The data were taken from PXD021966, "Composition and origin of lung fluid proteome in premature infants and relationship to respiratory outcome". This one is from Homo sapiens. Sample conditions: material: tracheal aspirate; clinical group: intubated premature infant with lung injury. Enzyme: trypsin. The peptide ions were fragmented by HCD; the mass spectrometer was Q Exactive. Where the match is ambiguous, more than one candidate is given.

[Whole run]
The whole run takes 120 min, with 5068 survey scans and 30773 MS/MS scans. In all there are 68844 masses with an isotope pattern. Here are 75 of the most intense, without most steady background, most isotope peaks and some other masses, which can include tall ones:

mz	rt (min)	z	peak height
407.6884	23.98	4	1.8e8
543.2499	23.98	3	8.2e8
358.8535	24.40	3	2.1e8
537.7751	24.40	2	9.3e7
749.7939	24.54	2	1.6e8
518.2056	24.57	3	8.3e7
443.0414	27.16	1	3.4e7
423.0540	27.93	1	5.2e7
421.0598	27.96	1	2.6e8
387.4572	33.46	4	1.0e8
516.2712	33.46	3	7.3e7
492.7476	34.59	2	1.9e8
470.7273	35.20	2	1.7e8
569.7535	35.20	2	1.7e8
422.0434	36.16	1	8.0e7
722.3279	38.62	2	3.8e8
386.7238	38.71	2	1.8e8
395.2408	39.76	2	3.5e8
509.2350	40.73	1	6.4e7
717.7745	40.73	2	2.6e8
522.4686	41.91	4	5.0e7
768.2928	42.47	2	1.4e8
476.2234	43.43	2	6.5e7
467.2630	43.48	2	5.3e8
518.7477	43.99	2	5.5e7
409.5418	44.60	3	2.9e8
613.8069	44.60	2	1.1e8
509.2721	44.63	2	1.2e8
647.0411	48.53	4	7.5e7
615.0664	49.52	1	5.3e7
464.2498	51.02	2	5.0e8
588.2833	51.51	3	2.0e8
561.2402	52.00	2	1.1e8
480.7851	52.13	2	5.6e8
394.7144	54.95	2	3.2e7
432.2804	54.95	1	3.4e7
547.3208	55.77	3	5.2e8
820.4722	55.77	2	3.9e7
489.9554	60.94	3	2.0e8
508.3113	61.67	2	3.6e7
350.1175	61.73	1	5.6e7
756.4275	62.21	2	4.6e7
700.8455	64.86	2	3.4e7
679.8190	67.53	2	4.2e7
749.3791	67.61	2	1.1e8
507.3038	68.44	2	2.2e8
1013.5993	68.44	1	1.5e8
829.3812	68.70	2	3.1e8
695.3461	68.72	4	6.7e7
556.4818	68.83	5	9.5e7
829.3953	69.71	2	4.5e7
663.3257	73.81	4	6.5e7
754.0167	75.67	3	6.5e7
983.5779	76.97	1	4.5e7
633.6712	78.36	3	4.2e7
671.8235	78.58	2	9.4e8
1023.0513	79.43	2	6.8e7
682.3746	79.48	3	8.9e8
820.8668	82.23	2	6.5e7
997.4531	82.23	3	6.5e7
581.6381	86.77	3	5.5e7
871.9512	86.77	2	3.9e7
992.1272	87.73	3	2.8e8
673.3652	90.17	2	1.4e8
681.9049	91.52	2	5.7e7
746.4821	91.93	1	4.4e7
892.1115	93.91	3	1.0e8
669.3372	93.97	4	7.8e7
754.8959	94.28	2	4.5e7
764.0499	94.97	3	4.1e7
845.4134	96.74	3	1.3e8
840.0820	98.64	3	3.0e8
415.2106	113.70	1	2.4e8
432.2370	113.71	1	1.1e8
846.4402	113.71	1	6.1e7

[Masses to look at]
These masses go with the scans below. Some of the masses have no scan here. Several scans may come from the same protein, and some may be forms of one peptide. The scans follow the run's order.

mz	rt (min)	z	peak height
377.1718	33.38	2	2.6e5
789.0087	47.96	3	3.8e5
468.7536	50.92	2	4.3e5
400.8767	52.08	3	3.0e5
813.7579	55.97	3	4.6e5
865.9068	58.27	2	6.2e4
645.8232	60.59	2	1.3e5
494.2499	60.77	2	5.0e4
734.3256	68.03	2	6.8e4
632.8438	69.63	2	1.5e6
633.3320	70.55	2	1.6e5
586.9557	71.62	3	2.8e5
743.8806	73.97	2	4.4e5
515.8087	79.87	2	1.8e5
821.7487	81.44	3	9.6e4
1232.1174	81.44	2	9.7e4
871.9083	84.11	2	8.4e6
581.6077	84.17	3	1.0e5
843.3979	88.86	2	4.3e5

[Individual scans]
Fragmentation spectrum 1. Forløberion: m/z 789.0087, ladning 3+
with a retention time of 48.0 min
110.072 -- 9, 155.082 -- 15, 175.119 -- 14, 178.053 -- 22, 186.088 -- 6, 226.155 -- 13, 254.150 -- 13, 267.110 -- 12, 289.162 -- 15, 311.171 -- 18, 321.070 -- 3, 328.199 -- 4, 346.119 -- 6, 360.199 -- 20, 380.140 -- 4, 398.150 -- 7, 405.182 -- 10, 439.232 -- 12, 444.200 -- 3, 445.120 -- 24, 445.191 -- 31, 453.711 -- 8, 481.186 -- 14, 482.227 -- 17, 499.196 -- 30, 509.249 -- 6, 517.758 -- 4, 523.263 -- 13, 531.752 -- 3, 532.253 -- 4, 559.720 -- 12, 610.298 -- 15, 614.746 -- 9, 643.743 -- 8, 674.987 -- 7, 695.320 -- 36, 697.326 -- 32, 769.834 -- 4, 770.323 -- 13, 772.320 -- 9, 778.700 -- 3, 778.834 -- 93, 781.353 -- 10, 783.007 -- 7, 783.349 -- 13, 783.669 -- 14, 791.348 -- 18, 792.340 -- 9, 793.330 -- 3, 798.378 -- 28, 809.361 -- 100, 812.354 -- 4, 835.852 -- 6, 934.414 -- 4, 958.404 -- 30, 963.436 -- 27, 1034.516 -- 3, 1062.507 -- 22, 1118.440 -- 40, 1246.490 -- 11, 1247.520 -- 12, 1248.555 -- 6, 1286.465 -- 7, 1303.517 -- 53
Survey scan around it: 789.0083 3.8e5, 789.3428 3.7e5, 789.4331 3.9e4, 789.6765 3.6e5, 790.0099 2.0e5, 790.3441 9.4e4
Candidate sequences:
1. HEMTPVNPGVGQC[Carbamidomethyl]C[Carbamidomethyl]TSSYANR | near certain, 99%
Fragment ions:
110.072 -- 9 "H immonium", 155.082 -- 15 "int. PG", 175.119 -- 14 "y1+", 178.053 -- 22 "?", 186.088 -- 6 "int. GQ", 226.155 -- 13 "?", 254.150 -- 13 "int. PGV", 267.110 -- 12 "b2+", 289.162 -- 15 "y2+", 311.171 -- 18 "int. PVN", 321.070 -- 3 "int. C[Carbamidomethyl]C[Carbamidomethyl]", 328.199 -- 4 "?", 346.119 -- 6 "int. GQC[Carbamidomethyl]", 360.199 -- 20 "y3+", 380.140 -- 4 "b3-H2O+", 398.150 -- 7 "b3+", 405.182 -- 10 "b7++", 439.232 -- 12 "int. PGVGQ", 444.200 -- 3 "?", 445.120 -- 24 "?", 445.191 -- 31 "b8-NH3++", 453.711 -- 8 "b8++", 481.186 -- 14 "b4-H2O+", 482.227 -- 17 "b9++", 499.196 -- 30 "b4+", 509.249 -- 6 "?", 517.758 -- 4 "?", 523.263 -- 13 "y4+", 531.752 -- 3 "b10++", 532.253 -- 4 "b10++ M+1", 559.720 -- 12 "y9++", 610.298 -- 15 "y5+", 614.746 -- 9 "y10-H2O++", 643.743 -- 8 "y11-NH3++", 674.987 -- 7 "?", 695.320 -- 36 "b6+", 697.326 -- 32 "y6+", 769.834 -- 4 "y14-H2O++", 770.323 -- 13 "y14-NH3++", 772.320 -- 9 "?", 778.700 -- 3 "?", 778.834 -- 93 "y14++", 781.353 -- 10 "y7-NH3+", 783.007 -- 7 "parent-H2O+++", 783.349 -- 13 "?", 783.669 -- 14 "?", 791.348 -- 18 "b7-H2O+", 792.340 -- 9 "b7-NH3+", 793.330 -- 3 "?", 798.378 -- 28 "y7+", 809.361 -- 100 "b7+", 812.354 -- 4 "?", 835.852 -- 6 "y15++", 934.414 -- 4 "?", 958.404 -- 30 "y8+", 963.436 -- 27 "b9+", 1034.516 -- 3 "a10+", 1062.507 -- 22 "b10+", 1118.440 -- 40 "y9+", 1246.490 -- 11 "y10+", 1247.520 -- 12 "?", 1248.555 -- 6 "?", 1286.465 -- 7 "?", 1303.517 -- 53 "y11+"

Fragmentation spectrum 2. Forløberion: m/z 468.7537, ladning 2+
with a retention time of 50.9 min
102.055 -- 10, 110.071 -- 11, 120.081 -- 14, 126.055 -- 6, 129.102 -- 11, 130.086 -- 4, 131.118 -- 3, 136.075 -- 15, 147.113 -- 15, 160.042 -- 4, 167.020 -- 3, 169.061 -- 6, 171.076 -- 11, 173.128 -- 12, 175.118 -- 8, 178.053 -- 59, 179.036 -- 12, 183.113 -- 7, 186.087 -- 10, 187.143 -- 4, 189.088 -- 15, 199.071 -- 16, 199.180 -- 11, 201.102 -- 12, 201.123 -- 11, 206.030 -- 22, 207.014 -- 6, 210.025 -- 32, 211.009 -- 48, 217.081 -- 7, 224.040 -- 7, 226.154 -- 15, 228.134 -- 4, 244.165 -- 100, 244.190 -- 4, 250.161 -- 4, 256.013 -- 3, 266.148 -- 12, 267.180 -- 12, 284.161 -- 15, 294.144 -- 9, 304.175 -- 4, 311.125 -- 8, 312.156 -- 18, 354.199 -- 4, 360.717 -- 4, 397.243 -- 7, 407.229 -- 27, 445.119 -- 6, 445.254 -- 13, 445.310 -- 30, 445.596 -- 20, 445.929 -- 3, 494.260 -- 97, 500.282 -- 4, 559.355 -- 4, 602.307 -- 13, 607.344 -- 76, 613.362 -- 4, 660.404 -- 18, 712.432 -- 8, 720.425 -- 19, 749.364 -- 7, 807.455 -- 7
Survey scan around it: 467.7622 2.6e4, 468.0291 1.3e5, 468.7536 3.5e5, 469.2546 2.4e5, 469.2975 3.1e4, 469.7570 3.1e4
Candidate sequences:
1. ESILSYPK | near certain, 99%
Fragment ions:
102.055 -- 10 "a1+", 110.071 -- 11 "?", 120.081 -- 14 "?", 126.055 -- 6 "?", 129.102 -- 11 "y1-H2O+", 130.086 -- 4 "y1-NH3+", 131.118 -- 3 "?", 136.075 -- 15 "Y immonium", 147.113 -- 15 "y1+", 160.042 -- 4 "?", 167.020 -- 3 "?", 169.061 -- 6 "?", 171.076 -- 11 "?", 173.128 -- 12 "int. SI-CO", 175.118 -- 8 "?", 178.053 -- 59 "?", 179.036 -- 12 "?", 183.113 -- 7 "int. SI-H2O", 186.087 -- 10 "?", 187.143 -- 4 "?", 189.088 -- 15 "a2+", 199.071 -- 16 "b2-H2O+", 199.180 -- 11 "?", 201.102 -- 12 "?", 201.123 -- 11 "int. SI", 206.030 -- 22 "?", 207.014 -- 6 "?", 210.025 -- 32 "?", 211.009 -- 48 "?", 217.081 -- 7 "b2+", 224.040 -- 7 "?", 226.154 -- 15 "y2-H2O+", 228.134 -- 4 "?", 244.165 -- 100 "y2+", 244.190 -- 4 "?", 250.161 -- 4 "?", 256.013 -- 3 "?", 266.148 -- 12 "?", 267.180 -- 12 "?", 284.161 -- 15 "?", 294.144 -- 9 "?", 304.175 -- 4 "y5++", 311.125 -- 8 "?", 312.156 -- 18 "b3-H2O+", 354.199 -- 4 "?", 360.717 -- 4 "y6++", 397.243 -- 7 "?", 407.229 -- 27 "y3+", 445.119 -- 6 "?", 445.254 -- 13 "?", 445.310 -- 30 "?", 445.596 -- 20 "?", 445.929 -- 3 "?", 494.260 -- 97 "y4+", 500.282 -- 4 "?", 559.355 -- 4 "?", 602.307 -- 13 "?", 607.344 -- 76 "y5+", 613.362 -- 4 "?", 660.404 -- 18 "?", 712.432 -- 8 "?", 720.425 -- 19 "y6+", 749.364 -- 7 "?", 807.455 -- 7 "y7+"

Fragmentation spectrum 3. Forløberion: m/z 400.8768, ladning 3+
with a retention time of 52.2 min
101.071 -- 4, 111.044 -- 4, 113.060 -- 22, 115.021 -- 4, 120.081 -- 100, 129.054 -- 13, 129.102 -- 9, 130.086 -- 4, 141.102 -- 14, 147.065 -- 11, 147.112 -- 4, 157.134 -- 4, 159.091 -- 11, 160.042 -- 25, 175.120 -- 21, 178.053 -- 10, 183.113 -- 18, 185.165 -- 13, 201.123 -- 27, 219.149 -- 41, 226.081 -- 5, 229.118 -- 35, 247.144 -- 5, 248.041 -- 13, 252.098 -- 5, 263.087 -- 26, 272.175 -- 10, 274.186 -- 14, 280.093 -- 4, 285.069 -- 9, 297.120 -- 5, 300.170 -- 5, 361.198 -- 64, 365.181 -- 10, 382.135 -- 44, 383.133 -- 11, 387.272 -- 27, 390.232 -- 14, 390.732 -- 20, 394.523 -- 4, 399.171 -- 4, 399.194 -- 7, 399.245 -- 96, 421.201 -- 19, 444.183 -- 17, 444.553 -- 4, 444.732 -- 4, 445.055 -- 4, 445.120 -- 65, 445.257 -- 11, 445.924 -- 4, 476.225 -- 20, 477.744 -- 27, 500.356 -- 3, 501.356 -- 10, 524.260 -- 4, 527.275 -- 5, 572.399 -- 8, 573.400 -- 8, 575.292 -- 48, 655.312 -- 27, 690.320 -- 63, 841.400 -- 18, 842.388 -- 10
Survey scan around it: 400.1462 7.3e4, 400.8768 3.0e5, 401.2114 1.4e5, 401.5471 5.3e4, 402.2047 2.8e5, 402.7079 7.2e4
Candidate sequences:
1. FVLWDQQHK | likely, 75%
Fragment ions:
101.071 -- 4 "Q immonium", 111.044 -- 4 "?", 113.060 -- 22 "?", 115.021 -- 4 "?", 120.081 -- 100 "F immonium", 129.054 -- 13 "?", 129.102 -- 9 "y1-H2O+", 130.086 -- 4 "y1-NH3+", 141.102 -- 14 "?", 147.065 -- 11 "?", 147.112 -- 4 "y1+", 157.134 -- 4 "?", 159.091 -- 11 "W immonium", 160.042 -- 25 "?", 175.120 -- 21 "?", 178.053 -- 10 "?", 183.113 -- 18 "?", 185.165 -- 13 "?", 201.123 -- 27 "?", 219.149 -- 41 "a2+", 226.081 -- 5 "?", 229.118 -- 35 "?", 247.144 -- 5 "b2+", 248.041 -- 13 "?", 252.098 -- 5 "?", 263.087 -- 26 "?", 272.175 -- 10 "?", 274.186 -- 14 "?", 280.093 -- 4 "?", 285.069 -- 9 "?", 297.120 -- 5 "?", 300.170 -- 5 "?", 361.198 -- 64 "?", 365.181 -- 10 "?", 382.135 -- 44 "?", 383.133 -- 11 "?", 387.272 -- 27 "?", 390.232 -- 14 "?", 390.732 -- 20 "?", 394.523 -- 4 "?", 399.171 -- 4 "?", 399.194 -- 7 "?", 399.245 -- 96 "?", 421.201 -- 19 "y6++", 444.183 -- 17 "?", 444.553 -- 4 "?", 444.732 -- 4 "?", 445.055 -- 4 "?", 445.120 -- 65 "?", 445.257 -- 11 "?", 445.924 -- 4 "?", 476.225 -- 20 "?", 477.744 -- 27 "y7++", 500.356 -- 3 "?", 501.356 -- 10 "?", 524.260 -- 4 "?", 527.275 -- 5 "y8++", 572.399 -- 8 "?", 573.400 -- 8 "?", 575.292 -- 48 "?", 655.312 -- 27 "y5+", 690.320 -- 63 "?", 841.400 -- 18 "y6+", 842.388 -- 10 "?"

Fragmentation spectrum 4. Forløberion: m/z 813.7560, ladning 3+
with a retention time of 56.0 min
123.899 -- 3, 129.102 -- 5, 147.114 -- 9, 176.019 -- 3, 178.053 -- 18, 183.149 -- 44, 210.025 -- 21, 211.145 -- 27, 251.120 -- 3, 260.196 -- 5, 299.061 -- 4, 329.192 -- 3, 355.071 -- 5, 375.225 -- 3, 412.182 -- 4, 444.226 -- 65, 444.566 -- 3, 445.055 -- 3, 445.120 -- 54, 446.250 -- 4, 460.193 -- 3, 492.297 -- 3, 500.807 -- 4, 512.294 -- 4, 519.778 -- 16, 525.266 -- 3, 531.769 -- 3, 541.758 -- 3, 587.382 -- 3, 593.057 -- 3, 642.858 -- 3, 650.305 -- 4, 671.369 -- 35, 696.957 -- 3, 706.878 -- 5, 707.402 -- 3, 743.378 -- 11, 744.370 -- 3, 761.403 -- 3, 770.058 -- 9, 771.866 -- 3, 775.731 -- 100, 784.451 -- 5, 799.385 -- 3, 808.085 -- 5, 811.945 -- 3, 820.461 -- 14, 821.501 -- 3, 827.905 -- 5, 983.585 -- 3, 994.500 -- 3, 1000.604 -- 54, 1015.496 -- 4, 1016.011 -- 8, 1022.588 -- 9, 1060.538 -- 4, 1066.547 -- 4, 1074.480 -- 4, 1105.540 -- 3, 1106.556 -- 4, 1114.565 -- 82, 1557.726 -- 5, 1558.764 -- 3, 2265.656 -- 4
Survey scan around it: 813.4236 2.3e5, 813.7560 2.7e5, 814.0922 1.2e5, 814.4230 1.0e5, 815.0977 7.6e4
Candidate sequences:
1. LPPTTTC[Carbamidomethyl]QQQ[Deamidated]KEELLPAQDIK | long shot, 30%
2. LPPTTTC[Carbamidomethyl]QQQKEELLPAQDIK at M+1 | long shot, 30%
3. LPPTTTC[Carbamidomethyl]QQ[Deamidated]QKEELLPAQDIK | long shot, 10%
4. LPPTTTC[Carbamidomethyl]Q[Deamidated]QQKEELLPAQDIK | long shot, 10%
Fragment ions, taking the likeliest candidate:
123.899 -- 3 "?", 129.102 -- 5 "y1-H2O+", 147.114 -- 9 "y1+", 176.019 -- 3 "?", 178.053 -- 18 "?", 183.149 -- 44 "a2+", 210.025 -- 21 "?", 211.145 -- 27 "b2+", 251.120 -- 3 "?", 260.196 -- 5 "y2+", 299.061 -- 4 "?", 329.192 -- 3 "?", 355.071 -- 5 "?", 375.225 -- 3 "y3+", 412.182 -- 4 "int. PAQD", 444.226 -- 65 "?", 444.566 -- 3 "?", 445.055 -- 3 "?", 445.120 -- 54 "?", 446.250 -- 4 "?", 460.193 -- 3 "?", 492.297 -- 3 "?", 500.807 -- 4 "?", 512.294 -- 4 "?", 519.778 -- 16 "?", 525.266 -- 3 "int. PAQDI", 531.769 -- 3 "?", 541.758 -- 3 "?", 587.382 -- 3 "?", 593.057 -- 3 "?", 642.858 -- 3 "?", 650.305 -- 4 "?", 671.369 -- 35 "y6+", 696.957 -- 3 "?", 706.878 -- 5 "y12++", 707.402 -- 3 "?", 743.378 -- 11 "?", 744.370 -- 3 "?", 761.403 -- 3 "?", 770.058 -- 9 "?", 771.866 -- 3 "b13++", 775.731 -- 100 "?", 784.451 -- 5 "y7+", 799.385 -- 3 "?", 808.085 -- 5 "parent-NH3+++", 811.945 -- 3 "?", 820.461 -- 14 "?", 821.501 -- 3 "?", 827.905 -- 5 "?", 983.585 -- 3 "?", 994.500 -- 3 "?", 1000.604 -- 54 "?", 1015.496 -- 4 "?", 1016.011 -- 8 "y17++", 1022.588 -- 9 "?", 1060.538 -- 4 "?", 1066.547 -- 4 "y18++", 1074.480 -- 4 "?", 1105.540 -- 3 "?", 1106.556 -- 4 "y19-NH3++", 1114.565 -- 82 "?", 1557.726 -- 5 "?", 1558.764 -- 3 "?", 2265.656 -- 4 "?"

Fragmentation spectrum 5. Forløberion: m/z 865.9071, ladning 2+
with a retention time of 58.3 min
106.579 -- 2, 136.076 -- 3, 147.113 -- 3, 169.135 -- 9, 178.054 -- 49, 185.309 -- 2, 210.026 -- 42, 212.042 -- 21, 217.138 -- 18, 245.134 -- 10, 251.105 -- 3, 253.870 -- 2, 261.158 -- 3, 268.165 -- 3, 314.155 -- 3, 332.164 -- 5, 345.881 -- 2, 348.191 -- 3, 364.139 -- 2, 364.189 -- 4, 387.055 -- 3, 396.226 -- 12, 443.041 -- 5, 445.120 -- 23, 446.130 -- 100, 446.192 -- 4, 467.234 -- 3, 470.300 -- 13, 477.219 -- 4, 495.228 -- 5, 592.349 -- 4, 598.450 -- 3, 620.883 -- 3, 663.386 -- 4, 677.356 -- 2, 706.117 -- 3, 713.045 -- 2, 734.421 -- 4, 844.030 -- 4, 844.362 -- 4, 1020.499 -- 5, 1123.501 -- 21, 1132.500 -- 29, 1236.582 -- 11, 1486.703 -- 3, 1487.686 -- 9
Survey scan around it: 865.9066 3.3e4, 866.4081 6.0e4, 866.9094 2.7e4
Candidate sequences:
1. IMSYICSQQDTLSNK | near certain, 99%
Fragment ions:
106.579 -- 2 "?", 136.076 -- 3 "Y immonium", 147.113 -- 3 "y1+", 169.135 -- 9 "?", 178.054 -- 49 "?", 185.309 -- 2 "?", 210.026 -- 42 "?", 212.042 -- 21 "?", 217.138 -- 18 "a2+", 245.134 -- 10 "b2+", 251.105 -- 3 "?", 253.870 -- 2 "?", 261.158 -- 3 "y2+", 268.165 -- 3 "?", 314.155 -- 3 "b3-H2O+", 332.164 -- 5 "b3+", 345.881 -- 2 "?", 348.191 -- 3 "y3+", 364.139 -- 2 "?", 364.189 -- 4 "int. SYI", 387.055 -- 3 "?", 396.226 -- 12 "?", 443.041 -- 5 "?", 445.120 -- 23 "?", 446.130 -- 100 "?", 446.192 -- 4 "?", 467.234 -- 3 "y8++", 470.300 -- 13 "?", 477.219 -- 4 "b4-H2O+", 495.228 -- 5 "b4+", 592.349 -- 4 "?", 598.450 -- 3 "?", 620.883 -- 3 "?", 663.386 -- 4 "?", 677.356 -- 2 "y6+", 706.117 -- 3 "?", 713.045 -- 2 "?", 734.421 -- 4 "?", 844.030 -- 4 "?", 844.362 -- 4 "?", 1020.499 -- 5 "y9+", 1123.501 -- 21 "y10+", 1132.500 -- 29 "?", 1236.582 -- 11 "y11+", 1486.703 -- 3 "y13+", 1487.686 -- 9 "?"

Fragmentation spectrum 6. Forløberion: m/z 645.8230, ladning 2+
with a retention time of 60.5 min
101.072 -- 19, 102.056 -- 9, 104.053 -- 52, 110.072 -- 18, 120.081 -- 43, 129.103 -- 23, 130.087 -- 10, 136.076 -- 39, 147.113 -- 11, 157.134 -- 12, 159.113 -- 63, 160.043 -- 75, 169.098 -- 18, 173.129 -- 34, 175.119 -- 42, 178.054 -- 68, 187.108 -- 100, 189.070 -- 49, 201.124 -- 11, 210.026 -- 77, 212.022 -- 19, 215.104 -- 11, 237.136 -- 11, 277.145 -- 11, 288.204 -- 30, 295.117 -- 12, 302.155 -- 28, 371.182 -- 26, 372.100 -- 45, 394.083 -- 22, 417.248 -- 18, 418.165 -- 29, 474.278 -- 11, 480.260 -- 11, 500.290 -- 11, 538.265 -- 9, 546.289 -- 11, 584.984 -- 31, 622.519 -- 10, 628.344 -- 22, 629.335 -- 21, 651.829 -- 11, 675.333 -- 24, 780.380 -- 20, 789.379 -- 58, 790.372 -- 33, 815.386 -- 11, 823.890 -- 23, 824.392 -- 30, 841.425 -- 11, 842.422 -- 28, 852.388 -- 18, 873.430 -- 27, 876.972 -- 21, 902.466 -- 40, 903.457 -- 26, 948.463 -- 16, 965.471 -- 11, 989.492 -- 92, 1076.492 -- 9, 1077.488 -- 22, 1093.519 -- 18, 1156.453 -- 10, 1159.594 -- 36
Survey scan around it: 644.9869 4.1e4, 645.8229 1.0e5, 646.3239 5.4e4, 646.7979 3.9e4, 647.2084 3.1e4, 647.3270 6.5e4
Candidate sequences:
1. MGLSLNEEEIR | near certain, 99%
Fragment ions:
101.072 -- 19 "?", 102.056 -- 9 "E immonium", 104.053 -- 52 "M immonium", 110.072 -- 18 "?", 120.081 -- 43 "?", 129.103 -- 23 "?", 130.087 -- 10 "?", 136.076 -- 39 "?", 147.113 -- 11 "?", 157.134 -- 12 "?", 159.113 -- 63 "?", 160.043 -- 75 "?", 169.098 -- 18 "?", 173.129 -- 34 "?", 175.119 -- 42 "y1+", 178.054 -- 68 "?", 187.108 -- 100 "?", 189.070 -- 49 "b2+", 201.124 -- 11 "?", 210.026 -- 77 "?", 212.022 -- 19 "?", 215.104 -- 11 "?", 237.136 -- 11 "?", 277.145 -- 11 "?", 288.204 -- 30 "y2+", 295.117 -- 12 "?", 302.155 -- 28 "b3+", 371.182 -- 26 "b4-H2O+", 372.100 -- 45 "?", 394.083 -- 22 "?", 417.248 -- 18 "y3+", 418.165 -- 29 "?", 474.278 -- 11 "?", 480.260 -- 11 "?", 500.290 -- 11 "?", 538.265 -- 9 "?", 546.289 -- 11 "y4+", 584.984 -- 31 "?", 622.519 -- 10 "?", 628.344 -- 22 "?", 629.335 -- 21 "?", 651.829 -- 11 "?", 675.333 -- 24 "y5+", 780.380 -- 20 "?", 789.379 -- 58 "y6+", 790.372 -- 33 "?", 815.386 -- 11 "?", 823.890 -- 23 "?", 824.392 -- 30 "?", 841.425 -- 11 "?", 842.422 -- 28 "?", 852.388 -- 18 "?", 873.430 -- 27 "?", 876.972 -- 21 "?", 902.466 -- 40 "y7+", 903.457 -- 26 "?", 948.463 -- 16 "?", 965.471 -- 11 "?", 989.492 -- 92 "y8+", 1076.492 -- 9 "?", 1077.488 -- 22 "?", 1093.519 -- 18 "?", 1156.453 -- 10 "?", 1159.594 -- 36 "y10+"

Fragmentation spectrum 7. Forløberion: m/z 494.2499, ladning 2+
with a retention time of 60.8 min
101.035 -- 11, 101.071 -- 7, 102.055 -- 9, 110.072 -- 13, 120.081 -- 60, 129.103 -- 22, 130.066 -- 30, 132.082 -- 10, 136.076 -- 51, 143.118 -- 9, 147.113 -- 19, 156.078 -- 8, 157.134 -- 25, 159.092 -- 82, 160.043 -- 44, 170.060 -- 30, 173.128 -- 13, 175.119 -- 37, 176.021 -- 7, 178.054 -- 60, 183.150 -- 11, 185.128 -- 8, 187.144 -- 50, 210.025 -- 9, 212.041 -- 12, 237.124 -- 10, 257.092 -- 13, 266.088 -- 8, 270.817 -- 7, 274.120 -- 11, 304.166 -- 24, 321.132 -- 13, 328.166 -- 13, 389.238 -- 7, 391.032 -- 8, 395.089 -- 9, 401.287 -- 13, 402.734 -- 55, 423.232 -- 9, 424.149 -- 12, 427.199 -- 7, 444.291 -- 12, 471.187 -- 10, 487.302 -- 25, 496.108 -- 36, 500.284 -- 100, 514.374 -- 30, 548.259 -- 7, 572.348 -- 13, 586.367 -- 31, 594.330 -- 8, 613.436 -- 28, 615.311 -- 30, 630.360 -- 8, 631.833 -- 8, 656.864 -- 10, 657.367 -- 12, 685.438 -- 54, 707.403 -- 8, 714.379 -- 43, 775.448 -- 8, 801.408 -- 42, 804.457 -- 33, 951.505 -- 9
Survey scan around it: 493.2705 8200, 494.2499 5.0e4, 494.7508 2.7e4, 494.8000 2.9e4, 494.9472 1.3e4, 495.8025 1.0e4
Candidate sequences:
1. WSVDPLDR | near certain, 99%
Fragment ions:
101.035 -- 11 "?", 101.071 -- 7 "?", 102.055 -- 9 "?", 110.072 -- 13 "?", 120.081 -- 60 "?", 129.103 -- 22 "?", 130.066 -- 30 "?", 132.082 -- 10 "?", 136.076 -- 51 "?", 143.118 -- 9 "?", 147.113 -- 19 "?", 156.078 -- 8 "?", 157.134 -- 25 "?", 159.092 -- 82 "W immonium", 160.043 -- 44 "?", 170.060 -- 30 "?", 173.128 -- 13 "?", 175.119 -- 37 "y1+", 176.021 -- 7 "?", 178.054 -- 60 "?", 183.150 -- 11 "?", 185.128 -- 8 "?", 187.144 -- 50 "?", 210.025 -- 9 "?", 212.041 -- 12 "?", 237.124 -- 10 "?", 257.092 -- 13 "?", 266.088 -- 8 "?", 270.817 -- 7 "?", 274.120 -- 11 "b2+", 304.166 -- 24 "?", 321.132 -- 13 "?", 328.166 -- 13 "?", 389.238 -- 7 "?", 391.032 -- 8 "?", 395.089 -- 9 "?", 401.287 -- 13 "?", 402.734 -- 55 "?", 423.232 -- 9 "?", 424.149 -- 12 "?", 427.199 -- 7 "?", 444.291 -- 12 "?", 471.187 -- 10 "?", 487.302 -- 25 "?", 496.108 -- 36 "?", 500.284 -- 100 "y4+", 514.374 -- 30 "?", 548.259 -- 7 "?", 572.348 -- 13 "?", 586.367 -- 31 "?", 594.330 -- 8 "?", 613.436 -- 28 "?", 615.311 -- 30 "y5+", 630.360 -- 8 "?", 631.833 -- 8 "?", 656.864 -- 10 "?", 657.367 -- 12 "?", 685.438 -- 54 "?", 707.403 -- 8 "?", 714.379 -- 43 "y6+", 775.448 -- 8 "?", 801.408 -- 42 "y7+", 804.457 -- 33 "?", 951.505 -- 9 "?"

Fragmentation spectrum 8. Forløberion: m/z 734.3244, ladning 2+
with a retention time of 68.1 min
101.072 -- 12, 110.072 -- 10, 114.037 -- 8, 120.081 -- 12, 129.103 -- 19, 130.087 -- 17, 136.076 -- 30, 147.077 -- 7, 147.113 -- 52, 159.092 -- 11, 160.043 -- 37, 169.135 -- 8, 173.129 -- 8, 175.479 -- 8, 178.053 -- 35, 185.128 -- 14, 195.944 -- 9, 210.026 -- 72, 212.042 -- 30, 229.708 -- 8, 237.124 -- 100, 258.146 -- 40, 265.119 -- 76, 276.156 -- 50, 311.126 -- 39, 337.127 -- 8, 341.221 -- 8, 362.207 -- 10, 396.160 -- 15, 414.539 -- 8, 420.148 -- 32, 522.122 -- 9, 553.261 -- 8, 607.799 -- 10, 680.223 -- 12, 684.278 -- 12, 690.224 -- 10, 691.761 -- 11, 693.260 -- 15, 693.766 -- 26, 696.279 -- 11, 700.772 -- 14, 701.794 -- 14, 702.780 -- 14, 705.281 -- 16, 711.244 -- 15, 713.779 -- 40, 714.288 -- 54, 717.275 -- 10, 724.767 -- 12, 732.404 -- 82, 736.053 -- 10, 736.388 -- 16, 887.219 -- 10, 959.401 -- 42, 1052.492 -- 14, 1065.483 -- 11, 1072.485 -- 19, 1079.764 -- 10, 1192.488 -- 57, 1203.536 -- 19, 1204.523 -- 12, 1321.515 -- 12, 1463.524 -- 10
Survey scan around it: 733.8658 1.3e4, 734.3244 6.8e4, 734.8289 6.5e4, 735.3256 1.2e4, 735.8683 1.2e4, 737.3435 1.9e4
Candidate sequences:
1. TYMLAFDVNDEK, carrying a sodium ion in place of a proton (+21.982 Da) at an undetermined site | toss-up, 40%
Fragment ions:
101.072 -- 12 "?", 110.072 -- 10 "?", 114.037 -- 8 "?", 120.081 -- 12 "F immonium", 129.103 -- 19 "y1-H2O+", 130.087 -- 17 "y1-NH3+", 136.076 -- 30 "Y immonium", 147.077 -- 7 "?", 147.113 -- 52 "y1+", 159.092 -- 11 "?", 160.043 -- 37 "?", 169.135 -- 8 "?", 173.129 -- 8 "?", 175.479 -- 8 "?", 178.053 -- 35 "?", 185.128 -- 14 "?", 195.944 -- 9 "?", 210.026 -- 72 "?", 212.042 -- 30 "?", 229.708 -- 8 "?", 237.124 -- 100 "a2+", 258.146 -- 40 "y2-H2O+", 265.119 -- 76 "b2+", 276.156 -- 50 "y2+", 311.126 -- 39 "?", 337.127 -- 8 "?", 341.221 -- 8 "?", 362.207 -- 10 "?", 396.160 -- 15 "b3+", 414.539 -- 8 "?", 420.148 -- 32 "?", 522.122 -- 9 "?", 553.261 -- 8 "?", 607.799 -- 10 "?", 680.223 -- 12 "?", 684.278 -- 12 "?", 690.224 -- 10 "?", 691.761 -- 11 "?", 693.260 -- 15 "?", 693.766 -- 26 "?", 696.279 -- 11 "?", 700.772 -- 14 "?", 701.794 -- 14 "?", 702.780 -- 14 "?", 705.281 -- 16 "?", 711.244 -- 15 "?", 713.779 -- 40 "?", 714.288 -- 54 "?", 717.275 -- 10 "?", 724.767 -- 12 "?", 732.404 -- 82 "?", 736.053 -- 10 "?", 736.388 -- 16 "?", 887.219 -- 10 "?", 959.401 -- 42 "y8+", 1052.492 -- 14 "?", 1065.483 -- 11 "?", 1072.485 -- 19 "y9+", 1079.764 -- 10 "?", 1192.488 -- 57 "b10+", 1203.536 -- 19 "y10+", 1204.523 -- 12 "?", 1321.515 -- 12 "?", 1463.524 -- 10 "?"

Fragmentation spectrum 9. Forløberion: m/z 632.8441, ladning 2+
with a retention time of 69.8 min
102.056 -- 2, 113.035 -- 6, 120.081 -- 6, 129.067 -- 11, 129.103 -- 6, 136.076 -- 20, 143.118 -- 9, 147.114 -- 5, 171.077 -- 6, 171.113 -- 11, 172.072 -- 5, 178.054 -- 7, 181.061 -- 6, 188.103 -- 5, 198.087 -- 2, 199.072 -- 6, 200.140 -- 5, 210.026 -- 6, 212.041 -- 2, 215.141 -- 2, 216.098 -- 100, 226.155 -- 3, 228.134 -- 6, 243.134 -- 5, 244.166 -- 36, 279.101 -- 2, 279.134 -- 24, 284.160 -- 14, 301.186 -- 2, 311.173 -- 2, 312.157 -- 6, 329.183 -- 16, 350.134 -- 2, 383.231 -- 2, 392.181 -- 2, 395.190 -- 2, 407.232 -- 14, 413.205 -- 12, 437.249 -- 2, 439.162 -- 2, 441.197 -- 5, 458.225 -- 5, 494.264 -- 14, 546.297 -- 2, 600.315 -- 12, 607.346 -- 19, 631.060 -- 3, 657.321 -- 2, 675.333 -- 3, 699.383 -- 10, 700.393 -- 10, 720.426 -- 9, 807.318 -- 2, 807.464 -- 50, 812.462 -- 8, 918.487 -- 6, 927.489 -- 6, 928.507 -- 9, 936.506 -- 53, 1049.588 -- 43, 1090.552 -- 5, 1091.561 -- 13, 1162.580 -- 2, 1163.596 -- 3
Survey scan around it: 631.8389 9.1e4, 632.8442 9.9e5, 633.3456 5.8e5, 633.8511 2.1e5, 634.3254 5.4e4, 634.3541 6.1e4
Compared with scan 2, the neutral mass is about 328.18 Da heavier. Shared peaks include scan 2's y1+, y2+, y3+, y4+, y5+, y6+ and y7+.
Candidate sequences:
1. TNLESILSYPK | near certain, 99%
Fragment ions:
102.056 -- 2 "E immonium", 113.035 -- 6 "?", 120.081 -- 6 "?", 129.067 -- 11 "?", 129.103 -- 6 "y1-H2O+", 136.076 -- 20 "Y immonium", 143.118 -- 9 "?", 147.114 -- 5 "y1+", 171.077 -- 6 "?", 171.113 -- 11 "?", 172.072 -- 5 "?", 178.054 -- 7 "?", 181.061 -- 6 "?", 188.103 -- 5 "a2+", 198.087 -- 2 "b2-H2O+", 199.072 -- 6 "b2-NH3+", 200.140 -- 5 "int. NL-CO", 210.026 -- 6 "?", 212.041 -- 2 "?", 215.141 -- 2 "int. LE-CO", 216.098 -- 100 "b2+", 226.155 -- 3 "y2-H2O+", 228.134 -- 6 "int. NL", 243.134 -- 5 "int. LE", 244.166 -- 36 "y2+", 279.101 -- 2 "?", 279.134 -- 24 "?", 284.160 -- 14 "?", 301.186 -- 2 "a3+", 311.173 -- 2 "b3-H2O+", 312.157 -- 6 "b3-NH3+", 329.183 -- 16 "b3+", 350.134 -- 2 "?", 383.231 -- 2 "?", 392.181 -- 2 "?", 395.190 -- 2 "?", 407.232 -- 14 "y3+", 413.205 -- 12 "?", 437.249 -- 2 "?", 439.162 -- 2 "?", 441.197 -- 5 "b4-NH3+", 458.225 -- 5 "b4+", 494.264 -- 14 "y4+", 546.297 -- 2 "?", 600.315 -- 12 "?", 607.346 -- 19 "y5+", 631.060 -- 3 "?", 657.321 -- 2 "?", 675.333 -- 3 "?", 699.383 -- 10 "?", 700.393 -- 10 "?", 720.426 -- 9 "y6+", 807.318 -- 2 "?", 807.464 -- 50 "y7+", 812.462 -- 8 "?", 918.487 -- 6 "y8-H2O+", 927.489 -- 6 "?", 928.507 -- 9 "?", 936.506 -- 53 "y8+", 1049.588 -- 43 "y9+", 1090.552 -- 5 "?", 1091.561 -- 13 "?", 1162.580 -- 2 "?", 1163.596 -- 3 "?"

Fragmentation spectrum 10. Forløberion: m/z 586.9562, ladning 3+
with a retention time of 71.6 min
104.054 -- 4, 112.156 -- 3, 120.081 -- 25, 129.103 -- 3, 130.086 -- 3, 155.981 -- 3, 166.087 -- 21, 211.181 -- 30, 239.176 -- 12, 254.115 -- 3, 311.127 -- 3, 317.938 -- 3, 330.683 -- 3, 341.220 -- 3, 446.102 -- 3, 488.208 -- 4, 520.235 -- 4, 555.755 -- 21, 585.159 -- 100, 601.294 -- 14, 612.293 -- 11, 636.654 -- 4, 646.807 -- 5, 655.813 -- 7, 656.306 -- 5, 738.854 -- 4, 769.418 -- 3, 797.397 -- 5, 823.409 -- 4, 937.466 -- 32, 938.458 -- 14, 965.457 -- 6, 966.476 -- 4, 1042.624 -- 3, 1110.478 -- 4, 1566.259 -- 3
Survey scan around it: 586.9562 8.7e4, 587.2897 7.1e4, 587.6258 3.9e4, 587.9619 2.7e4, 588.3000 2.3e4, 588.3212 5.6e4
Candidate sequences:
1. HRLEDMEQALSPSVF | likely, 70%
Fragment ions:
104.054 -- 4 "M immonium", 112.156 -- 3 "?", 120.081 -- 25 "F immonium", 129.103 -- 3 "?", 130.086 -- 3 "?", 155.981 -- 3 "?", 166.087 -- 21 "y1+", 211.181 -- 30 "?", 239.176 -- 12 "?", 254.115 -- 3 "?", 311.127 -- 3 "?", 317.938 -- 3 "?", 330.683 -- 3 "?", 341.220 -- 3 "?", 446.102 -- 3 "?", 488.208 -- 4 "?", 520.235 -- 4 "b8++", 555.755 -- 21 "b9++", 585.159 -- 100 "?", 601.294 -- 14 "?", 612.293 -- 11 "b10++", 636.654 -- 4 "?", 646.807 -- 5 "b11-H2O++", 655.813 -- 7 "b11++", 656.306 -- 5 "?", 738.854 -- 4 "b13-H2O++", 769.418 -- 3 "?", 797.397 -- 5 "b14++", 823.409 -- 4 "?", 937.466 -- 32 "?", 938.458 -- 14 "?", 965.457 -- 6 "?", 966.476 -- 4 "?", 1042.624 -- 3 "?", 1110.478 -- 4 "b9+", 1566.259 -- 3 "?"

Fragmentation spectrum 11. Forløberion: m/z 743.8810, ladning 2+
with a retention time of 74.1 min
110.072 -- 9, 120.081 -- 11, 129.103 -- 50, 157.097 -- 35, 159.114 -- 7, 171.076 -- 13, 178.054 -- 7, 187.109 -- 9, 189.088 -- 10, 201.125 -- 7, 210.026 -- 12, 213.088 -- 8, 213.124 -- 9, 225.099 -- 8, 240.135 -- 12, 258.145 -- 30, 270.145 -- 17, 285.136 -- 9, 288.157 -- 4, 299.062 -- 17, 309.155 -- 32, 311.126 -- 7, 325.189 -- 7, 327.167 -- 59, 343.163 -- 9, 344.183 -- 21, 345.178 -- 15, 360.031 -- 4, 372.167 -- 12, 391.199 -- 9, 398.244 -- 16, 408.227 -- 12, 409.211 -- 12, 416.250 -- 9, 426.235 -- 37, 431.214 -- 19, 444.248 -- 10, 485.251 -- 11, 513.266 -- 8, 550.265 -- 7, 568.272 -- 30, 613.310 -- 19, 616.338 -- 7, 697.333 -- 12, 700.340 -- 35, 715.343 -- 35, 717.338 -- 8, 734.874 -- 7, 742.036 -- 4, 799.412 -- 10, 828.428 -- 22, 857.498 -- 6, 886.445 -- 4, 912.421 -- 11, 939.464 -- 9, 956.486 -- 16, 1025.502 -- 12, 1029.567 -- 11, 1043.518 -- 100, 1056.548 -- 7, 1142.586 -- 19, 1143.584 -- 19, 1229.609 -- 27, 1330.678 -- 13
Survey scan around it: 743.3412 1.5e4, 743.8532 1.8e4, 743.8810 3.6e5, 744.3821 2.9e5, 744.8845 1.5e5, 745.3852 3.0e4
Candidate sequences:
1. GVTSVSQIFHSPDL | near certain, 99%
Fragment ions:
110.072 -- 9 "H immonium", 120.081 -- 11 "F immonium", 129.103 -- 50 "a2+", 157.097 -- 35 "b2+", 159.114 -- 7 "int. SV-CO", 171.076 -- 13 "int. TS-H2O", 178.054 -- 7 "?", 187.109 -- 9 "int. SV", 189.088 -- 10 "int. TS", 201.125 -- 7 "int. VT", 210.026 -- 12 "?", 213.088 -- 8 "int. PD", 213.124 -- 9 "?", 225.099 -- 8 "int. HS", 240.135 -- 12 "b3-H2O+", 258.145 -- 30 "b3+", 270.145 -- 17 "int. VTS-H2O", 285.136 -- 9 "int. FH", 288.157 -- 4 "int. VTS", 299.062 -- 17 "?", 309.155 -- 32 "?", 311.126 -- 7 "?", 325.189 -- 7 "?", 327.167 -- 59 "b4-H2O+", 343.163 -- 9 "?", 344.183 -- 21 "y3+", 345.178 -- 15 "b4+", 360.031 -- 4 "?", 372.167 -- 12 "int. FHS", 391.199 -- 9 "?", 398.244 -- 16 "?", 408.227 -- 12 "?", 409.211 -- 12 "?", 416.250 -- 9 "a5+", 426.235 -- 37 "b5-H2O+", 431.214 -- 19 "y4+", 444.248 -- 10 "b5+", 485.251 -- 11 "int. IFHS", 513.266 -- 8 "b6-H2O+", 550.265 -- 7 "y5-H2O+", 568.272 -- 30 "y5+", 613.310 -- 19 "?", 616.338 -- 7 "?", 697.333 -- 12 "y6-H2O+", 700.340 -- 35 "?", 715.343 -- 35 "y6+", 717.338 -- 8 "?", 734.874 -- 7 "parent-H2O++", 742.036 -- 4 "?", 799.412 -- 10 "?", 828.428 -- 22 "y7+", 857.498 -- 6 "?", 886.445 -- 4 "?", 912.421 -- 11 "?", 939.464 -- 9 "y8-NH3+", 956.486 -- 16 "y8+", 1025.502 -- 12 "y9-H2O+", 1029.567 -- 11 "?", 1043.518 -- 100 "y9+", 1056.548 -- 7 "b10+", 1142.586 -- 19 "y10+", 1143.584 -- 19 "b11+", 1229.609 -- 27 "y11+", 1330.678 -- 13 "y12+"

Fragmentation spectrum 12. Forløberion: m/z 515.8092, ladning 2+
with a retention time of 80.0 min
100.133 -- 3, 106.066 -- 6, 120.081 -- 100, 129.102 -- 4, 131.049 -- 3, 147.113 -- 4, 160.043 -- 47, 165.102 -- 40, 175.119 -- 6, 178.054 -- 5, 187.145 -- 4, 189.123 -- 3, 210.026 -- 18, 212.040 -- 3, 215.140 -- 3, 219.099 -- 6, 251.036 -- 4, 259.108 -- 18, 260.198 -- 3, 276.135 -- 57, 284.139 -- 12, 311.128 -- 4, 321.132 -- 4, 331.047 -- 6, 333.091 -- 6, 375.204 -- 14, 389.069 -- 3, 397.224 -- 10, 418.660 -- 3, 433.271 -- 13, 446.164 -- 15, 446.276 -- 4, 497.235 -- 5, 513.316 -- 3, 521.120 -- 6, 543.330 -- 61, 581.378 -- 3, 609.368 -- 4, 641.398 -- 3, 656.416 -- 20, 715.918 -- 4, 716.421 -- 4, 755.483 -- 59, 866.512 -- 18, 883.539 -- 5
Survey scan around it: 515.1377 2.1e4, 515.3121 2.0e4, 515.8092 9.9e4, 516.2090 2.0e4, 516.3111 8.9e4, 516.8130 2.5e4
Candidate sequences:
1. FQVLPWLK | near certain, 99%
Fragment ions:
100.133 -- 3 "?", 106.066 -- 6 "?", 120.081 -- 100 "F immonium", 129.102 -- 4 "y1-H2O+", 131.049 -- 3 "?", 147.113 -- 4 "y1+", 160.043 -- 47 "?", 165.102 -- 40 "?", 175.119 -- 6 "?", 178.054 -- 5 "?", 187.145 -- 4 "?", 189.123 -- 3 "?", 210.026 -- 18 "?", 212.040 -- 3 "?", 215.140 -- 3 "?", 219.099 -- 6 "?", 251.036 -- 4 "?", 259.108 -- 18 "b2-NH3+", 260.198 -- 3 "y2+", 276.135 -- 57 "b2+", 284.139 -- 12 "int. PW", 311.128 -- 4 "?", 321.132 -- 4 "?", 331.047 -- 6 "?", 333.091 -- 6 "?", 375.204 -- 14 "b3+", 389.069 -- 3 "?", 397.224 -- 10 "int. LPW", 418.660 -- 3 "?", 433.271 -- 13 "?", 446.164 -- 15 "?", 446.276 -- 4 "y3+", 497.235 -- 5 "?", 513.316 -- 3 "?", 521.120 -- 6 "?", 543.330 -- 61 "y4+", 581.378 -- 3 "?", 609.368 -- 4 "?", 641.398 -- 3 "?", 656.416 -- 20 "y5+", 715.918 -- 4 "?", 716.421 -- 4 "?", 755.483 -- 59 "y6+", 866.512 -- 18 "y7-NH3+", 883.539 -- 5 "y7+"

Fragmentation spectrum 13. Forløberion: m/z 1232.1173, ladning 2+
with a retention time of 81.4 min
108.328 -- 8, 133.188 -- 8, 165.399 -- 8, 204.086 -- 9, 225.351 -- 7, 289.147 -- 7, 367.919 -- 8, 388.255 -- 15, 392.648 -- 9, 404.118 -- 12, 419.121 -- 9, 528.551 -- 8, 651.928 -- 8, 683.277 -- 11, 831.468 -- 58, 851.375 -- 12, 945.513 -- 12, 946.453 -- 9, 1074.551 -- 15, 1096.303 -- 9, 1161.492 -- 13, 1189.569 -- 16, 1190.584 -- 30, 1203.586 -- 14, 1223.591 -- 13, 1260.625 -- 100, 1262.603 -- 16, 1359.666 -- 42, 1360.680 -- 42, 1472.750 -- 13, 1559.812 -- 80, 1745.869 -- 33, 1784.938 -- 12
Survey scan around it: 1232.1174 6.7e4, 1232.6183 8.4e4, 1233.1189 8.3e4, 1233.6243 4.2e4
Candidate sequences:
1. VSNGAGTMSVSLVADENPFAQGALK | very likely, 90%
Fragment ions:
108.328 -- 8 "?", 133.188 -- 8 "?", 165.399 -- 8 "?", 204.086 -- 9 "?", 225.351 -- 7 "?", 289.147 -- 7 "?", 367.919 -- 8 "?", 388.255 -- 15 "y4+", 392.648 -- 9 "?", 404.118 -- 12 "?", 419.121 -- 9 "?", 528.551 -- 8 "?", 651.928 -- 8 "?", 683.277 -- 11 "?", 831.468 -- 58 "y8+", 851.375 -- 12 "?", 945.513 -- 12 "y9+", 946.453 -- 9 "?", 1074.551 -- 15 "y10+", 1096.303 -- 9 "?", 1161.492 -- 13 "?", 1189.569 -- 16 "y11+", 1190.584 -- 30 "?", 1203.586 -- 14 "b13+", 1223.591 -- 13 "parent-NH3++", 1260.625 -- 100 "y12+", 1262.603 -- 16 "?", 1359.666 -- 42 "y13+", 1360.680 -- 42 "y13+ M+1", 1472.750 -- 13 "y14+", 1559.812 -- 80 "y15+", 1745.869 -- 33 "y17+", 1784.938 -- 12 "?"

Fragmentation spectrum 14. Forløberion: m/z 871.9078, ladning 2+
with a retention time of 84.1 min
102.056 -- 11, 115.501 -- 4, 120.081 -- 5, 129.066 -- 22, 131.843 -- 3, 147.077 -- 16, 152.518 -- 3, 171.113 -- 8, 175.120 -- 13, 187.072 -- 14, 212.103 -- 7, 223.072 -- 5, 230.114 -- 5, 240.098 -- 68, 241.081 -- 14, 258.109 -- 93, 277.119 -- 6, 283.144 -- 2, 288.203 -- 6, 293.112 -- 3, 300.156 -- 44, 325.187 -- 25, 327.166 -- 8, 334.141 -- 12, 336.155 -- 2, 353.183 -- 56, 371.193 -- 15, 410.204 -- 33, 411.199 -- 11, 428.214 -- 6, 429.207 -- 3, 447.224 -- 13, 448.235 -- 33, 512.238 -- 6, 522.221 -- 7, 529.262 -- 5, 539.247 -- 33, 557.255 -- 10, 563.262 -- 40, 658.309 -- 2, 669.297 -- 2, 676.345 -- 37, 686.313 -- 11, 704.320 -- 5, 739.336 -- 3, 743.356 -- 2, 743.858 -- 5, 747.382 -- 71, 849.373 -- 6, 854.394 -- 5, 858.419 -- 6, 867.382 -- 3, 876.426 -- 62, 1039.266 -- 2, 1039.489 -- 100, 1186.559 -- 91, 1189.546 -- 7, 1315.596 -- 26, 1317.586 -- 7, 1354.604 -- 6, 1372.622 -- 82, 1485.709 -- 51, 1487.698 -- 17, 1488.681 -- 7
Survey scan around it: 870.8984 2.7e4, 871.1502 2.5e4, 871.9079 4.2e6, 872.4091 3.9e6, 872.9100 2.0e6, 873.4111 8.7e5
Candidate sequences:
1. EQLGEFYEALDC[Carbamidomethyl]LR | near certain, 99%
Fragment ions:
102.056 -- 11 "a1+", 115.501 -- 4 "?", 120.081 -- 5 "F immonium", 129.066 -- 22 "?", 131.843 -- 3 "?", 147.077 -- 16 "?", 152.518 -- 3 "?", 171.113 -- 8 "int. LG", 175.120 -- 13 "y1+", 187.072 -- 14 "int. GE", 212.103 -- 7 "?", 223.072 -- 5 "?", 230.114 -- 5 "a2+", 240.098 -- 68 "b2-H2O+", 241.081 -- 14 "b2-NH3+", 258.109 -- 93 "b2+", 277.119 -- 6 "int. EF", 283.144 -- 2 "?", 288.203 -- 6 "y2+", 293.112 -- 3 "int. YE", 300.156 -- 44 "int. LGE", 325.187 -- 25 "?", 327.166 -- 8 "?", 334.141 -- 12 "int. GEF", 336.155 -- 2 "?", 353.183 -- 56 "b3-H2O+", 371.193 -- 15 "b3+", 410.204 -- 33 "b4-H2O+", 411.199 -- 11 "?", 428.214 -- 6 "b4+", 429.207 -- 3 "?", 447.224 -- 13 "int. LGEF", 448.235 -- 33 "y3+", 512.238 -- 6 "?", 522.221 -- 7 "?", 529.262 -- 5 "a5+", 539.247 -- 33 "b5-H2O+", 557.255 -- 10 "b5+", 563.262 -- 40 "y4+", 658.309 -- 2 "y10++", 669.297 -- 2 "?", 676.345 -- 37 "y5+", 686.313 -- 11 "b6-H2O+", 704.320 -- 5 "b6+", 739.336 -- 3 "?", 743.356 -- 2 "y12++", 743.858 -- 5 "?", 747.382 -- 71 "y6+", 849.373 -- 6 "b7-H2O+", 854.394 -- 5 "?", 858.419 -- 6 "y7-H2O+", 867.382 -- 3 "b7+", 876.426 -- 62 "y7+", 1039.266 -- 2 "?", 1039.489 -- 100 "y8+", 1186.559 -- 91 "y9+", 1189.546 -- 7 "?", 1315.596 -- 26 "y10+", 1317.586 -- 7 "?", 1354.604 -- 6 "y11-H2O+", 1372.622 -- 82 "y11+", 1485.709 -- 51 "y12+", 1487.698 -- 17 "?", 1488.681 -- 7 "?"

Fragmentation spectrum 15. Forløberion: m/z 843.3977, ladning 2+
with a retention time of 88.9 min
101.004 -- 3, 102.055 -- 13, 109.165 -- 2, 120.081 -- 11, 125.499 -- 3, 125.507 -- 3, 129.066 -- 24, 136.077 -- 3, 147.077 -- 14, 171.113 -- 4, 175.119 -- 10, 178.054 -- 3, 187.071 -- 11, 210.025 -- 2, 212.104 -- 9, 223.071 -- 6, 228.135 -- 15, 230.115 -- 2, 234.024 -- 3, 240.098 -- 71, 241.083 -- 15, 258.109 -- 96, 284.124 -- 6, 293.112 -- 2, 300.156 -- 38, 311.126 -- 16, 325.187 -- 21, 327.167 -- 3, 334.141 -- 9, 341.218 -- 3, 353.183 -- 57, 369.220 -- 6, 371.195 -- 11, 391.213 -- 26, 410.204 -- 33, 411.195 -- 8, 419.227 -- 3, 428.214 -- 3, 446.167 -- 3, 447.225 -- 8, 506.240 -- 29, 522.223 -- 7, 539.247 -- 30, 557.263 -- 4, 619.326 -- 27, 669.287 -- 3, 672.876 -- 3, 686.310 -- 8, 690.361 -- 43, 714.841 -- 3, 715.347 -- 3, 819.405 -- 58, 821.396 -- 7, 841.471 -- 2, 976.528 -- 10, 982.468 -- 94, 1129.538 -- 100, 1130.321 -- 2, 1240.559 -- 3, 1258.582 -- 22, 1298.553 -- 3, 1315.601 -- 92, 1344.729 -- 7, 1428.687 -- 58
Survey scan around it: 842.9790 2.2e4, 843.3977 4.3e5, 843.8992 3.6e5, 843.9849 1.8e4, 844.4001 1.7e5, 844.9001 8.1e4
Against scan 14, this peptide measures about 57.02 Da lighter. Recurring here: that scan's b2+, b3+, b4+, b5+ and y1+. Shifted by that mass: scan 14's y3+ to 391.213, y4+ to 506.240, y5+ to 619.326, y6+ to 690.361, y7+ to 819.405.
Candidate sequences:
1. EQLGEFYEALDCLR | near certain, 99%
Fragment ions:
101.004 -- 3 "?", 102.055 -- 13 "a1+", 109.165 -- 2 "?", 120.081 -- 11 "F immonium", 125.499 -- 3 "?", 125.507 -- 3 "?", 129.066 -- 24 "?", 136.077 -- 3 "Y immonium", 147.077 -- 14 "?", 171.113 -- 4 "int. LG", 175.119 -- 10 "y1+", 178.054 -- 3 "?", 187.071 -- 11 "int. GE", 210.025 -- 2 "?", 212.104 -- 9 "?", 223.071 -- 6 "?", 228.135 -- 15 "?", 230.115 -- 2 "a2+", 234.024 -- 3 "?", 240.098 -- 71 "b2-H2O+", 241.083 -- 15 "b2-NH3+", 258.109 -- 96 "b2+", 284.124 -- 6 "?", 293.112 -- 2 "int. YE", 300.156 -- 38 "int. LGE", 311.126 -- 16 "?", 325.187 -- 21 "?", 327.167 -- 3 "?", 334.141 -- 9 "int. GEF", 341.218 -- 3 "?", 353.183 -- 57 "b3-H2O+", 369.220 -- 6 "?", 371.195 -- 11 "b3+", 391.213 -- 26 "y3+", 410.204 -- 33 "y7++", 411.195 -- 8 "?", 419.227 -- 3 "?", 428.214 -- 3 "b4+", 446.167 -- 3 "?", 447.225 -- 8 "int. LGEF", 506.240 -- 29 "y4+", 522.223 -- 7 "?", 539.247 -- 30 "b5-H2O+", 557.263 -- 4 "b5+", 619.326 -- 27 "y5+", 669.287 -- 3 "?", 672.876 -- 3 "?", 686.310 -- 8 "b6-H2O+", 690.361 -- 43 "y6+", 714.841 -- 3 "y12++", 715.347 -- 3 "y12++ M+1", 819.405 -- 58 "y7+", 821.396 -- 7 "?", 841.471 -- 2 "?", 976.528 -- 10 "?", 982.468 -- 94 "y8+", 1129.538 -- 100 "y9+", 1130.321 -- 2 "?", 1240.559 -- 3 "y10-H2O+", 1258.582 -- 22 "y10+", 1298.553 -- 3 "?", 1315.601 -- 92 "y11+", 1344.729 -- 7 "?", 1428.687 -- 58 "y12+"

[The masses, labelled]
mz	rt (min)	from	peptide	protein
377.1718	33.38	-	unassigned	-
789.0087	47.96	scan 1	HEMTPVNPGVGQC[Carbamidomethyl]C[Carbamidomethyl]TSSYANR	AFP
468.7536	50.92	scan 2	ESILSYPK	SERPING1
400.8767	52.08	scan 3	FVLWDQQHK (uncertain)	SERPING1, if the peptide is right
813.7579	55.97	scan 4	LPPTTTC[Carbamidomethyl]QQQ[Deamidated]KEELLPAQDIK (modification uncertain)	CFB
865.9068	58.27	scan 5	IMSYICSQQDTLSNK	AFP
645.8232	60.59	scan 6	MGLSLNEEEIR	SDCBP
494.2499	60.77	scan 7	WSVDPLDR	GSN
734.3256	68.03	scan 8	TYMLAFDVNDEK, carrying a sodium ion in place of a proton (+21.982 Da) at an undetermined site (only a guess)	ORM1, if the peptide is right
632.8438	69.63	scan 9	TNLESILSYPK	SERPING1
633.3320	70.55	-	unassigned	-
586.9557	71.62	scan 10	HRLEDMEQALSPSVF (uncertain)	SERPING1, if the peptide is right
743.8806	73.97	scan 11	GVTSVSQIFHSPDL	SERPING1
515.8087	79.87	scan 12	FQVLPWLK	CFB
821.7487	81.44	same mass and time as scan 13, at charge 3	VSNGAGTMSVSLVADENPFAQGALK	GSN
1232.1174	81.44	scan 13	VSNGAGTMSVSLVADENPFAQGALK	GSN
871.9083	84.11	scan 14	EQLGEFYEALDC[Carbamidomethyl]LR	ORM1
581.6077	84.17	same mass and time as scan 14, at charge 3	EQLGEFYEALDC[Carbamidomethyl]LR	ORM1
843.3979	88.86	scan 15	EQLGEFYEALDCLR	ORM1

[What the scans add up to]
- Scans 1 and 5: 2 peptides of Alpha-fetoprotein (AFP, P02771). These scans cover residues 284-298 and 488-508 of its 609 residues.
- Scans 2, 9 and 11: 3 peptides of Plasma protease C1 inhibitor (SERPING1, P05155). These scans cover residues 191-201 and 217-230 of its 500 residues. Scans 3 and 10 may belong here too.
- Scans 4 and 12: 2 peptides of Complement factor B (CFB, P00751). These scans cover residues 609-629 and 746-753 of its 764 residues.
- Scans 7 and 13: 2 peptides of Gelsolin (GSN, P06396). These scans cover residues 303-327 and 768-775 of its 782 residues.